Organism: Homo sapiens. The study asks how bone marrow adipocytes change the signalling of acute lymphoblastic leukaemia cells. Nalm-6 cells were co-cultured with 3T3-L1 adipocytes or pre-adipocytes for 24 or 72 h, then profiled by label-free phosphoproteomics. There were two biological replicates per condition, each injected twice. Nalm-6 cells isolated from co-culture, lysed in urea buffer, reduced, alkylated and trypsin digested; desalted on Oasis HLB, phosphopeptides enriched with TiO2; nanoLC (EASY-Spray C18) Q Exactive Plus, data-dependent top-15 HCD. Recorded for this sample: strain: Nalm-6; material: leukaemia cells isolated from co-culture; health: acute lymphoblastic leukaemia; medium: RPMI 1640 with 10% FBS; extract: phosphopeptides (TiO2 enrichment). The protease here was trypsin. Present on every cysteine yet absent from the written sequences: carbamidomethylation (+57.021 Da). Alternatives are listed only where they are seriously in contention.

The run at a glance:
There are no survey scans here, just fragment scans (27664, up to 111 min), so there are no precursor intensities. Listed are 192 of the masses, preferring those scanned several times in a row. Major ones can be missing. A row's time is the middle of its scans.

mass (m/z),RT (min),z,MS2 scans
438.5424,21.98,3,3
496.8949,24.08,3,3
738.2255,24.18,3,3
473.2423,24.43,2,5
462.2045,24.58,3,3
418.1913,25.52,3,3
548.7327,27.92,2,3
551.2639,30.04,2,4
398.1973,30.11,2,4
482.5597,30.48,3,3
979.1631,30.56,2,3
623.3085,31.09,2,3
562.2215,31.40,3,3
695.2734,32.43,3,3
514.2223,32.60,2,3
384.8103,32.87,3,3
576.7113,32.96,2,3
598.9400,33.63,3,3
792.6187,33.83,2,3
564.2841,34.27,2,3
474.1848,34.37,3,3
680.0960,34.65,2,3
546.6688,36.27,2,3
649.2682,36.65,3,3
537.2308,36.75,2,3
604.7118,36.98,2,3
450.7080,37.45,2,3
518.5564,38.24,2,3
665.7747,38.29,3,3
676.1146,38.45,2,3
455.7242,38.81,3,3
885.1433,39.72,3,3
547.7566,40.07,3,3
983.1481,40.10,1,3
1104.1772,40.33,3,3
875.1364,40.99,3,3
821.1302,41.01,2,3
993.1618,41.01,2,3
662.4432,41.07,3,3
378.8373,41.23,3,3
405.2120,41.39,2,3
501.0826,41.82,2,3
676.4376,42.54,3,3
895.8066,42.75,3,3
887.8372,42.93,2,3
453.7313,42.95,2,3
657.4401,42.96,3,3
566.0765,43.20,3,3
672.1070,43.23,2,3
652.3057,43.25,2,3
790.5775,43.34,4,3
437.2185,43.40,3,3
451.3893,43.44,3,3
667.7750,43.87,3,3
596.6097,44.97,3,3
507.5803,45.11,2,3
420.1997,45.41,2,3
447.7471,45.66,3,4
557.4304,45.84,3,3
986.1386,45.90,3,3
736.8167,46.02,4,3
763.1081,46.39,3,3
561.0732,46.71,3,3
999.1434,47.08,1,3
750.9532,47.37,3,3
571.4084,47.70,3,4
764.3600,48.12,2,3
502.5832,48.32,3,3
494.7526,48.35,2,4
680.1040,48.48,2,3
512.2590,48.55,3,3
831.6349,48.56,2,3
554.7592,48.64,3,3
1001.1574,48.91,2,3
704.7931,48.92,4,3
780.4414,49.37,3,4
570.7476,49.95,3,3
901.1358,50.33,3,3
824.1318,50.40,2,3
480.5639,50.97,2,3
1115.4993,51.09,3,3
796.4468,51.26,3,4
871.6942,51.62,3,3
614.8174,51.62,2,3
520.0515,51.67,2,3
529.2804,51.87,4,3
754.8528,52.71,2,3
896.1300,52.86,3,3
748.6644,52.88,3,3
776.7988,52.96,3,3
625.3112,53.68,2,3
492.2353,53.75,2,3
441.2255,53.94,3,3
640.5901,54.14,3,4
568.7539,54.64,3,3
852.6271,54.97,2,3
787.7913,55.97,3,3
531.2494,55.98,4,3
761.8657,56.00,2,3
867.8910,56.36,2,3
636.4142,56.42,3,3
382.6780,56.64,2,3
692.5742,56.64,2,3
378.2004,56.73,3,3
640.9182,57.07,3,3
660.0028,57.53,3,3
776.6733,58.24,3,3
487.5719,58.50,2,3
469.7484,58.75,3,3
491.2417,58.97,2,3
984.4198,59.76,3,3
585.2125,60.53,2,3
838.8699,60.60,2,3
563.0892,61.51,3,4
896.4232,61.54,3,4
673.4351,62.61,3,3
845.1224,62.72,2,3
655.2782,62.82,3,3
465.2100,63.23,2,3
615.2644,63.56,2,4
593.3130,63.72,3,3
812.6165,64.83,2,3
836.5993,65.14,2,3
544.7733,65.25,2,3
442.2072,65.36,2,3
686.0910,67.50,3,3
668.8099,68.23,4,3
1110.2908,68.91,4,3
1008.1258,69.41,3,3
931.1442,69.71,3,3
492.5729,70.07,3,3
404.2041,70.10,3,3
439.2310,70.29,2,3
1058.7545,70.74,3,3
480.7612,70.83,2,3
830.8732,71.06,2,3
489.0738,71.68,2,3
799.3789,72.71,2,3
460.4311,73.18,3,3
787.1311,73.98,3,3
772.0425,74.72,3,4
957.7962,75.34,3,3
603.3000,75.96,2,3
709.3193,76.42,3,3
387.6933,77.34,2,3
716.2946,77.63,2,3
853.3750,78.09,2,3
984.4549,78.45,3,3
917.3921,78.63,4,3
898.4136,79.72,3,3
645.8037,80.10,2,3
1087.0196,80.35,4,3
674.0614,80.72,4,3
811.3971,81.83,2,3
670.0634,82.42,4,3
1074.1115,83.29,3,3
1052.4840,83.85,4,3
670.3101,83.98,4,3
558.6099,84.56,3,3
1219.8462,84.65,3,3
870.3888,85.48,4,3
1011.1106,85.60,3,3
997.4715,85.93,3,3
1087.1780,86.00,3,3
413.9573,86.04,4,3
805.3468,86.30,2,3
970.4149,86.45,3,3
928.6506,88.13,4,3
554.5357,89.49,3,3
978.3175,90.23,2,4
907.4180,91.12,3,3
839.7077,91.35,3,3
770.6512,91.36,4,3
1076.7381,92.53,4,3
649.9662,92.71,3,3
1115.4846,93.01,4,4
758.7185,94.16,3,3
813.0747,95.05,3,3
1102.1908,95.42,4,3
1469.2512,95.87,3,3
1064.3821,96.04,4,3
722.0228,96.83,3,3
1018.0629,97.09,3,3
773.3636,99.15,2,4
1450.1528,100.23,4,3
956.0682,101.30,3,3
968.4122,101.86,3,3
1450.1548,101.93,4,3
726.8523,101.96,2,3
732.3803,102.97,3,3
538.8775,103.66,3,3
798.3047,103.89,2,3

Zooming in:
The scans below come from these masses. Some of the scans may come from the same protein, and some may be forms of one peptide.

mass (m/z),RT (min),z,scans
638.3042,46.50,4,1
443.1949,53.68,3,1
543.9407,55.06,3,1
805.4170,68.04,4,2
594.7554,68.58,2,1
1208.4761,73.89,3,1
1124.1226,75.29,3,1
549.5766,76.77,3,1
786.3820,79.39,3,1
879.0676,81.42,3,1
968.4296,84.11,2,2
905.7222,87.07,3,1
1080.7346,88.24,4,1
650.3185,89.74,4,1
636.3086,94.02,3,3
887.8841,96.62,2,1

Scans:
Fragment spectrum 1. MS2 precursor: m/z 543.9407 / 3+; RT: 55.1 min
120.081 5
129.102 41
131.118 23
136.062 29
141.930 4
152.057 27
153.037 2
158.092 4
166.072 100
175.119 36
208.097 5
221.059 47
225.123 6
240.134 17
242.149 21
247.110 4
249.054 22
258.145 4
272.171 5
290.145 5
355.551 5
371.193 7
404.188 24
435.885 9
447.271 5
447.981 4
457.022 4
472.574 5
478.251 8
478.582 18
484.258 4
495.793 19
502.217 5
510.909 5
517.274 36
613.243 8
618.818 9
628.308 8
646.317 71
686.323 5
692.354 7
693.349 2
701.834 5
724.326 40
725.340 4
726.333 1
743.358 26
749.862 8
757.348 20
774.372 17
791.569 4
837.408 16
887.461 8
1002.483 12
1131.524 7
Annotated peaks: 175.119 (y1) | 290.145 (y2) | 404.188 (y3) | 517.274 (y4) | 646.317 (y5) | 774.372 (y6) | 887.461 (y7) | 1002.483 (y8) | 1131.524 (y9) | 242.149 (b2) | 371.193 (b3) | 743.358 (b6) | 158.092 (y1-NH3) | 628.308 (y5-H2O) | 757.348 (y6-NH3) | 686.323 (y11-NH3^2+) | 749.862 (y12-H2O^2+) | 225.123 (b2-NH3) | 725.340 (b6-H2O) | 726.333 (b6-NH3) | 502.217 (int(EKED))
Proposed peptides:
- LQEKEDLQELNDR: confident
Source protein: Prelamin-A/C (LMNA, P02545)

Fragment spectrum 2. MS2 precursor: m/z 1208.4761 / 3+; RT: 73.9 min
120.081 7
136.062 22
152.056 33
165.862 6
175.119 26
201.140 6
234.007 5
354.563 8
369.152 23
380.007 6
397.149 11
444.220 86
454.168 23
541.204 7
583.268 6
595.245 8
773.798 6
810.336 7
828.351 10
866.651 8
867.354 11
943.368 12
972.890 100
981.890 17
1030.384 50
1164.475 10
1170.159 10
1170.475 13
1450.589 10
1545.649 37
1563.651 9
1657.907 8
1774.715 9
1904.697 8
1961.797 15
Annotated peaks: 175.119 (y1) | 444.220 (y4) | 397.149 (b4) | 454.168 (b5) | 541.204 (b6) | 828.351 (b9) | 943.368 (b10) | 1450.589 (b15) | 1563.651 (b16) | 981.890 (y19-H3PO4^2+) | 810.336 (b9-H2O) | 1545.649 (b16-H2O) | 369.152 (a4) | 595.245 (int(PDTGSH)) | 120.081 (F immonium)
Proposed peptides:
- DSGHGSTSVDSEGFSIPDTGSHCSSEYAASS[Phospho]PGDR: leaning
- DSGHGSTSVDSEGFSIPDTGSHCSSEYAAS[Phospho]SPGDR: doubtful
Source protein: Mismatch repair endonuclease PMS2 (PMS2, P54278), if the peptide is right

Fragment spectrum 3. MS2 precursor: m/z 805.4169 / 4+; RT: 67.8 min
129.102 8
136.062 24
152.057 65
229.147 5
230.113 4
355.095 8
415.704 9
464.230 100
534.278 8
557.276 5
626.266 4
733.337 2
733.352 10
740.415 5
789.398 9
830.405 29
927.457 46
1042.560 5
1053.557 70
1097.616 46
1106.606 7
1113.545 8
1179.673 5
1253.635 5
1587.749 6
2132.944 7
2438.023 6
Annotated peaks: 733.352 (y6) | 830.405 (y7) | 415.704 (y7^2+) | 927.457 (y8) | 464.230 (y8^2+) | 1253.635 (y11) | 1053.557 (y20^2+) | 740.415 (y21^3+) | 1113.545 (b11) | 557.276 (b11^2+) | 789.398 (b16^2+) | 534.278 (b6-H3PO4) | 1097.616 (b23-H3PO4^2+)
Proposed peptides:
- GPRPGS[Phospho]PSALLPGPGRPPPPPTKPPETEAQR: leaning
- GPRPGSPS[Phospho]ALLPGPGRPPPPPTKPPETEAQR: doubtful
Source protein: RNA pseudouridylate synthase domain-containing protein 1 (RPUSD1, Q9UJJ7)

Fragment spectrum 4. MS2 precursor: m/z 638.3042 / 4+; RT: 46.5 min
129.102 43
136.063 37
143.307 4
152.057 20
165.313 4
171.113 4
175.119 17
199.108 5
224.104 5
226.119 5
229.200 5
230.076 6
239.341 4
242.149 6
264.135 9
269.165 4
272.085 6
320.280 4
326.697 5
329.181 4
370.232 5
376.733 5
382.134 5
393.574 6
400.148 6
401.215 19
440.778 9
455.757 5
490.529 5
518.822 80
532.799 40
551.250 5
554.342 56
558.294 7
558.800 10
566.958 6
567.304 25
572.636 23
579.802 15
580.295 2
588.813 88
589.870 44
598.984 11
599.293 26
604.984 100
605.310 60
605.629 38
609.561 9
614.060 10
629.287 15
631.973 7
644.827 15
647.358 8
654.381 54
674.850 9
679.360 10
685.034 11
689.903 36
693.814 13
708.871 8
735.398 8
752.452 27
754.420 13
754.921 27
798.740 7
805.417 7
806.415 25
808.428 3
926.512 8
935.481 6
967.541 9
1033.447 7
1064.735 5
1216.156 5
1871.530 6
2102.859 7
Annotated peaks: 175.119 (y1) | 752.452 (y7) | 376.733 (y7^2+) | 440.778 (y8^2+) | 518.822 (y10^2+) | 554.342 (y11^2+) | 393.574 (y12^3+) | 654.381 (y13^2+) | 689.903 (y14^2+) | 754.420 (y15^2+) | 685.034 (y20^3+) | 272.085 (b3-H3PO4) | 400.148 (b4-H3PO4) | 226.119 (int(PAG)) | 329.181 (int(KEA))
Proposed peptides:
- SS[Phospho]DQDSTNKEAEAAGVKPAGVRPR: tentative
- S[Phospho]SDQDSTNKEAEAAGVKPAGVRPR: doubtful
- SSDQDS[Phospho]TNKEAEAAGVKPAGVRPR: doubtful
Source protein: Ankyrin repeat and SAM domain-containing protein 1A (ANKS1A, Q92625)

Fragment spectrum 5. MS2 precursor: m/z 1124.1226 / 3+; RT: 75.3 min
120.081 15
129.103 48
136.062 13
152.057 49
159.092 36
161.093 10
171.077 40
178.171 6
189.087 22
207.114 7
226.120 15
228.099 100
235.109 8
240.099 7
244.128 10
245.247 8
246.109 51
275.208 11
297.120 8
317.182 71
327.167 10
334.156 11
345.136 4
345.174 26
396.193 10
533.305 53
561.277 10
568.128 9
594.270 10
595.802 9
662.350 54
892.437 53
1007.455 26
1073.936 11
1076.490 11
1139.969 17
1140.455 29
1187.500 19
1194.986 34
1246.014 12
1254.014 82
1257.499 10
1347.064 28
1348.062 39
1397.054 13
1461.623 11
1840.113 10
Annotated peaks: 275.208 (y2) | 533.305 (y5) | 662.350 (y6) | 396.193 (y7^2+) | 892.437 (y8) | 1007.455 (y9) | 189.087 (b2) | 246.109 (b3) | 345.174 (b4) | 129.103 (y1-H2O) | 1076.490 (y10-H3PO4) | 1461.623 (y13-H3PO4) | 1139.969 (y20-H3PO4^2+) | 171.077 (b2-H2O) | 228.099 (b3-H2O) | 327.167 (b4-H2O) | 161.093 (a2) | 317.182 (a4) | 207.114 (int(SF-CO)) | 226.120 (int(GVS-H2O)) | 235.109 (int(SF)) | 244.128 (int(GVS)) | 334.156 (int(FW)) | 120.081 (F immonium) | 159.092 (W immonium)
Proposed peptides:
- STGVSFWTQDSDENEQEQQS[Phospho]DTEEGSNKK: leaning
- STGVSFWTQDS[Phospho]DENEQEQQSDTEEGSNKK: doubtful
Source protein: Protein phosphatase 1 regulatory subunit 12A (PPP1R12A, O14974)

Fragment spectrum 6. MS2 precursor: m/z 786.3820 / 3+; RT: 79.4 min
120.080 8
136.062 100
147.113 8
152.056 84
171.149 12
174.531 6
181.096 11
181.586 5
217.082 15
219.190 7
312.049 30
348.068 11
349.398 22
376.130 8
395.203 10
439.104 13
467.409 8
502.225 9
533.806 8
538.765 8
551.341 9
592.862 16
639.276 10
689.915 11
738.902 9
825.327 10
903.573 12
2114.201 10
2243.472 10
Annotated peaks: 147.113 (y1) | 903.573 (y8) | 551.341 (y10^2+) | 738.902 (y13^2+) | 217.082 (b2) | 592.862 (y11-H3PO4^2+) | 689.915 (y13-H3PO4^2+)
Proposed peptides:
- SEINQQT[Phospho]PPT[Phospho]PTPRPPLPVK: fairly confident
Source protein: Phosphatidylinositol 3,4,5-trisphosphate 5-phosphatase 1 (INPP5D, Q92835)

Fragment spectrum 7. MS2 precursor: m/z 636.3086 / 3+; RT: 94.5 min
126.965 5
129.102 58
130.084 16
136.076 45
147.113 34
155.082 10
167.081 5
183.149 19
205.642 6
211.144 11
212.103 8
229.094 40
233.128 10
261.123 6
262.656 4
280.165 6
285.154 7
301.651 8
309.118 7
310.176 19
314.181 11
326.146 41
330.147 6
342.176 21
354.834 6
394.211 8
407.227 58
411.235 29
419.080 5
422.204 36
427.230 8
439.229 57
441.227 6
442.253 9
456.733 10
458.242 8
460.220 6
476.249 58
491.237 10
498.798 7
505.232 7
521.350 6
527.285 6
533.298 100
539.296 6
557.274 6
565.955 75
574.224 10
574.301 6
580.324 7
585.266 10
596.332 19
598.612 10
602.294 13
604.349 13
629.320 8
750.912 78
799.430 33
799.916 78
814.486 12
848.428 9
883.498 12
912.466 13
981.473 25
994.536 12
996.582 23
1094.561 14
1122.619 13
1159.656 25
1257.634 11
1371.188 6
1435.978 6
Annotated peaks: 147.113 (y1) | 310.176 (y2) | 407.227 (y3) | 574.224 (y4) | 912.466 (y7) | 456.733 (y7^2+) | 598.612 (y15^3+) | 211.144 (b2) | 439.229 (b5) | 129.102 (y1-H2O) | 130.084 (y1-NH3) | 476.249 (y4-H3PO4) | 604.349 (y5-H3PO4) | 814.486 (y7-H3PO4) | 981.473 (y8-H3PO4) | 1094.561 (y9-H3PO4) | 1257.634 (y10-H3PO4) | 629.320 (y10-H3PO4^2+) | 848.428 (y15-H3PO4^2+) | 422.204 (b5-NH3) | 994.536 (b10-H3PO4) | 183.149 (a2) | 411.235 (a5) | 155.082 (int(PG)) | 212.103 (int(PGG)) | 229.094 (int(GGN)) | 233.128 (int(PY-CO)) | 261.123 (int(PY)) | 285.154 (int(GNI)) | 326.146 (int(PGGN)) | 342.176 (int(GGNI)) | 602.294 (int(PGGNIY)) | 136.076 (Y immonium)
Proposed peptides:
- IPGGNIYIS[Phospho]PLKS[Phospho]PYK: confident
Source protein: Retinoblastoma-associated protein (RB1, P06400)

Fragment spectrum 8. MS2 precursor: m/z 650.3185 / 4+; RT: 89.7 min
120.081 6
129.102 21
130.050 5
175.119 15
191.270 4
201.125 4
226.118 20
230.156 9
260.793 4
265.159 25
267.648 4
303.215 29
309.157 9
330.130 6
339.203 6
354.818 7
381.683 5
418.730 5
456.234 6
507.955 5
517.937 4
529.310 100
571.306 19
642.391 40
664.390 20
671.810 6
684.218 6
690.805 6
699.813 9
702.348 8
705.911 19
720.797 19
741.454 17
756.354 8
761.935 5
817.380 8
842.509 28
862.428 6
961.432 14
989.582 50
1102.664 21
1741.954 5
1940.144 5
Annotated peaks: 175.119 (y1) | 303.215 (y2) | 529.310 (y4) | 265.159 (y4^2+) | 642.391 (y5) | 741.454 (y6) | 842.509 (y7) | 989.582 (y8) | 1102.664 (y9) | 664.390 (y11^2+) | 571.306 (b5) | 702.348 (b6) | 817.380 (b7) | 961.432 (b9) | 705.911 (y12-H3PO4^2+) | 699.813 (b13-H3PO4^2+) | 756.354 (b14-H3PO4^2+) | 201.125 (int(TV)) | 226.118 (int(PQ)) | 330.130 (int(EEA)) | 339.203 (int(PQL)) | 120.081 (F immonium)
Proposed peptides:
- KIEEAMDGSET[Phospho]PQLFTVLPEKR: confident
Source protein: Splicing factor 3B subunit 2 (SF3B2, Q13435)

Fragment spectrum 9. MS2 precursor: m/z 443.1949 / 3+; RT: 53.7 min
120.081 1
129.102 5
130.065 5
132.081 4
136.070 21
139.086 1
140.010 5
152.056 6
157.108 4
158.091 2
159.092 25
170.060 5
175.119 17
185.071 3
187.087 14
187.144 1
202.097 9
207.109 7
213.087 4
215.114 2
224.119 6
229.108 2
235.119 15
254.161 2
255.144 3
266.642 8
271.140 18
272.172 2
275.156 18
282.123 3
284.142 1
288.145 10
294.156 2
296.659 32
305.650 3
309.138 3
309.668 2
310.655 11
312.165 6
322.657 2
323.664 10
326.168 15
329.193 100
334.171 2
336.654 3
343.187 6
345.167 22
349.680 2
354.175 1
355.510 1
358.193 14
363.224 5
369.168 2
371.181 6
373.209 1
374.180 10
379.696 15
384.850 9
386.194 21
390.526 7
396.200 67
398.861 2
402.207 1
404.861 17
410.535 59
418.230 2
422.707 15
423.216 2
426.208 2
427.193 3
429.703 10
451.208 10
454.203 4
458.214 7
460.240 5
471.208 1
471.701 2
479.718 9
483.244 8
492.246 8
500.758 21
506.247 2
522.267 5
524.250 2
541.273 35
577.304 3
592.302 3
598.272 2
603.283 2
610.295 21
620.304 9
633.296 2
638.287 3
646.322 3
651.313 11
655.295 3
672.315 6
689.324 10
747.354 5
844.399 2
Annotated peaks: none made
Proposed peptides: none found

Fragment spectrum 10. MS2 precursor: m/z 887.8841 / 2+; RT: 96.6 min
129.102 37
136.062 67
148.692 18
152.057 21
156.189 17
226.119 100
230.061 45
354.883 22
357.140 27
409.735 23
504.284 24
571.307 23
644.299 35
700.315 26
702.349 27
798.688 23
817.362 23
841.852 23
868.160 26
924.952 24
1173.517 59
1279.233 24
Compared with scan 8, the neutral mass is about 823.49 Da lighter. Shared peaks include that scan's b5, b6 and b7.
Annotated peaks: 504.284 (y4) | 571.307 (b5) | 702.349 (b6) | 817.362 (b7) | 1173.517 (b11-H3PO4)
Proposed peptides:
- KIEEAMDGSET[Phospho]PQLF: tentative
- KIEEAMDGS[Phospho]ETPQLF: doubtful
Source protein: Splicing factor 3B subunit 2 (SF3B2, Q13435)

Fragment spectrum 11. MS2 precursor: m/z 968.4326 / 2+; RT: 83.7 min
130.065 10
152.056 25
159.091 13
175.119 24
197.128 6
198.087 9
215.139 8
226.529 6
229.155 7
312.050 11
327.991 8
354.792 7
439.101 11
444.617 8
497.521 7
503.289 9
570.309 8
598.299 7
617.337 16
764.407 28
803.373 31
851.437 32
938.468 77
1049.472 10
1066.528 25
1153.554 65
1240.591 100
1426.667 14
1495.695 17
Annotated peaks: 175.119 (y1) | 503.289 (y4) | 617.337 (y5) | 764.407 (y6) | 851.437 (y7) | 938.468 (y8) | 1066.528 (y9) | 1153.554 (y10) | 1240.591 (y11) | 1426.667 (y12) | 215.139 (b2) | 1495.695 (y13-H3PO4) | 197.128 (b2-H2O) | 598.299 (b5-H3PO4) | 159.091 (W immonium)
Proposed peptides:
- LTQS[Phospho]WSSQSSFNSLQR: fairly confident
Source protein: Protein C-ets-1 (ETS1, P14921)

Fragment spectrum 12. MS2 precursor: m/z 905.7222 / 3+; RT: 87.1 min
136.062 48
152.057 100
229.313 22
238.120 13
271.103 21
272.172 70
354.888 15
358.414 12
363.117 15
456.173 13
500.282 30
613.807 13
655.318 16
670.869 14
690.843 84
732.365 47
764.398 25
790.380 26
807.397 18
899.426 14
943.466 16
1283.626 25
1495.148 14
Annotated peaks: 272.172 (y2) | 500.282 (y4) | 613.807 (y11^2+) | 1283.626 (y12) | 690.843 (y13^2+) | 732.365 (y14-H3PO4^2+) | 271.103 (b3-H3PO4)
Proposed peptides:
- S[Phospho]NSIDGSNVTVT[Phospho]PGPGEQTVDVEPR: doubtful
- SNS[Phospho]IDGSNVTVT[Phospho]PGPGEQTVDVEPR: doubtful
- SNSIDGS[Phospho]NVTVT[Phospho]PGPGEQTVDVEPR: doubtful
- SNSIDGSNVT[Phospho]VT[Phospho]PGPGEQTVDVEPR: doubtful
Source protein: Transcriptional-regulating factor 1 (TRERF1, Q96PN7), if the peptide is right

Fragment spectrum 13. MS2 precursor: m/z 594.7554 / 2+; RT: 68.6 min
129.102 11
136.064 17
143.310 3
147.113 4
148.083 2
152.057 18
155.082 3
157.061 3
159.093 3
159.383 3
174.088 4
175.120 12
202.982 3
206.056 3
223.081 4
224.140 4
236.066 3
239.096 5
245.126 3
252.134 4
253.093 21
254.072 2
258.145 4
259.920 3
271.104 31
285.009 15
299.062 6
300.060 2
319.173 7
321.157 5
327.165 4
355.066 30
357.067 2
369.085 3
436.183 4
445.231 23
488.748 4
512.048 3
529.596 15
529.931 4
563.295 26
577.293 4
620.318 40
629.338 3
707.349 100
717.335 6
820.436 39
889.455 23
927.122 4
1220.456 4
Annotated peaks: 175.120 (y1) | 319.173 (y3) | 563.295 (y5) | 620.318 (y6) | 707.349 (y7) | 820.436 (y8) | 369.085 (b3) | 245.126 (y2-NH3) | 889.455 (y9-H3PO4) | 445.231 (y9-H3PO4^2+) | 488.748 (y10-H3PO4^2+) | 271.104 (b3-H3PO4) | 174.088 (a2) | 155.082 (int(GP)) | 258.145 (int(ISG))
Proposed peptides:
- NSS[Phospho]ISGPFGSR: fairly confident
- NS[Phospho]SISGPFGSR: doubtful
Source protein: Periodic tryptophan protein 1 homolog (PWP1, Q13610)

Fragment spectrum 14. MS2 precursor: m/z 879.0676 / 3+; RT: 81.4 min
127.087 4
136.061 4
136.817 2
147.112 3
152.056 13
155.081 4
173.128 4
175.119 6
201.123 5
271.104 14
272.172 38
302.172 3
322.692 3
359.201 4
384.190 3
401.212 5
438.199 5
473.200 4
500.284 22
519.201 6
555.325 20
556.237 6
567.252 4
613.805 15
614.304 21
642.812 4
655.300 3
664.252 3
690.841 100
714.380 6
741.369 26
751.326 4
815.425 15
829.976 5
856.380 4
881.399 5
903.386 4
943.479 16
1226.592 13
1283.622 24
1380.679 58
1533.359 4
Annotated peaks: 175.119 (y1) | 272.172 (y2) | 401.212 (y3) | 500.284 (y4) | 714.380 (y6) | 815.425 (y7) | 943.479 (y8) | 1226.592 (y11) | 613.805 (y11^2+) | 1283.622 (y12) | 1380.679 (y13) | 690.841 (y13^2+) | 741.369 (y14^2+) | 271.104 (b3-H3PO4) | 384.190 (b4-H3PO4) | 556.237 (b6-H3PO4) | 856.380 (b9-H3PO4) | 127.087 (int(PG-CO)) | 155.081 (int(PG)) | 173.128 (int(VT-CO)) | 201.123 (int(VT)) | 302.172 (int(TVT)) | 438.199 (int(PGPGE)) | 614.304 (y11^2+ iso1)
Proposed peptides:
- SNS[Phospho]IDGSNVTVTPGPGEQTVDVEPR: doubtful
- S[Phospho]NSIDGSNVTVTPGPGEQTVDVEPR: doubtful
- SNSIDGS[Phospho]NVTVTPGPGEQTVDVEPR: doubtful
- SNSIDGSNVT[Phospho]VTPGPGEQTVDVEPR: doubtful
Source protein: Transcriptional-regulating factor 1 (TRERF1, Q96PN7)

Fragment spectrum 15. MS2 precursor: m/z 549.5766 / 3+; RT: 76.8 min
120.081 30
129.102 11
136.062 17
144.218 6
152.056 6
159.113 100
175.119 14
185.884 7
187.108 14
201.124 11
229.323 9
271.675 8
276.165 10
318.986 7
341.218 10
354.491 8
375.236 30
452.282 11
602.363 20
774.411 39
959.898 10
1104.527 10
Annotated peaks: 175.119 (y1) | 276.165 (y2) | 375.236 (y3) | 602.363 (y5) | 774.411 (y7) | 187.108 (b2) | 159.113 (a2) | 201.124 (int(VT)) | 120.081 (F immonium)
Proposed peptides:
- SVGGS[Phospho]GGGSFGDNLVTR: tentative
- SVGGSGGGS[Phospho]FGDNLVTR: doubtful
Source protein: Prelamin-A/C (LMNA, P02545)

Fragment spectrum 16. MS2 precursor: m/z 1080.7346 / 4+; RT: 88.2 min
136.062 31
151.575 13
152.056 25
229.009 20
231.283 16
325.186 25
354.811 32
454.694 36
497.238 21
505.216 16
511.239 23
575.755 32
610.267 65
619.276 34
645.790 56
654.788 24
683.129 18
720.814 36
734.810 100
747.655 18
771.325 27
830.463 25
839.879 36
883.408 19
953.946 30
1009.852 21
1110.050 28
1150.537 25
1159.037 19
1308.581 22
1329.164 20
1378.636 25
Annotated peaks: 771.325 (b7) | 454.694 (b8^2+) | 511.239 (b9^2+) | 575.755 (b10^2+) | 619.276 (b11^2+) | 1308.581 (b12) | 654.788 (b12^2+) | 734.810 (b13^2+) | 839.879 (b15^2+) | 1159.037 (y20-H3PO4^2+) | 610.267 (b11-H2O^2+) | 645.790 (b12-H2O^2+) | 325.186 (int(PLN))
Proposed peptides:
- DREGPTDHLESACPLNLPLQNNHT[Phospho]AADM[Oxidation]YLSPVRS[Phospho]PK: doubtful
- DREGPTDHLESACPLNLPLQNNHTAADM[Oxidation]YLS[Phospho]PVRS[Phospho]PK: doubtful
- DREGPTDHLESACPLNLPLQNNHT[Phospho]AADM[Oxidation]YLS[Phospho]PVRSPK: doubtful
Source protein: Retinoblastoma-associated protein (RB1, P06400), if the peptide is right

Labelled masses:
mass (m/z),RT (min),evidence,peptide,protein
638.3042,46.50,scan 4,SS[Phospho]DQDSTNKEAEAAGVKPAGVRPR (site uncertain),ANKS1A
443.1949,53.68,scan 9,unlabelled,-
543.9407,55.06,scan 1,LQEKEDLQELNDR,LMNA
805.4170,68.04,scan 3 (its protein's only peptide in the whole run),GPRPGS[Phospho]PSALLPGPGRPPPPPTKPPETEAQR (site uncertain),RPUSD1 (rests on one peptide)
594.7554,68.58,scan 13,NSS[Phospho]ISGPFGSR (site uncertain),PWP1
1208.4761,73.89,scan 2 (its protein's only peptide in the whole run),DSGHGSTSVDSEGFSIPDTGSHCSSEYAASS[Phospho]PGDR (uncertain),"PMS2, if the peptide is right (rests on one peptide)"
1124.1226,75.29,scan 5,STGVSFWTQDSDENEQEQQS[Phospho]DTEEGSNKK (site uncertain),PPP1R12A
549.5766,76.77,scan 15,SVGGS[Phospho]GGGSFGDNLVTR (site uncertain),LMNA
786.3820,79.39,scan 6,SEINQQT[Phospho]PPT[Phospho]PTPRPPLPVK,INPP5D
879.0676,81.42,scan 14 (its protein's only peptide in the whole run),SNS[Phospho]IDGSNVTVTPGPGEQTVDVEPR (site uncertain),TRERF1 (rests on one peptide)
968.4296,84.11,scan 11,LTQS[Phospho]WSSQSSFNSLQR,ETS1
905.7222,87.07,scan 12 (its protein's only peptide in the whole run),S[Phospho]NSIDGSNVTVT[Phospho]PGPGEQTVDVEPR (only a guess),"TRERF1, if the peptide is right (rests on one peptide)"
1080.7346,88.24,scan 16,DREGPTDHLESACPLNLPLQNNHT[Phospho]AADM[Oxidation]YLSPVRS[Phospho]PK (only a guess),"RB1, if the peptide is right"
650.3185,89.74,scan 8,KIEEAMDGSET[Phospho]PQLFTVLPEKR,SF3B2
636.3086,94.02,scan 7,IPGGNIYIS[Phospho]PLKS[Phospho]PYK,RB1
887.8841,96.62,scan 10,KIEEAMDGSET[Phospho]PQLF (site uncertain),SF3B2

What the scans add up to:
- Scans 1 and 15: 2 peptides of Prelamin-A/C (LMNA, P02545). These scans cover residues 29-41 and 628-644 of its 664 residues.
- Scans 8 and 10: 2 peptides of Splicing factor 3B subunit 2 (SF3B2, Q13435). These scans cover residues 770-791 of its 895 residues.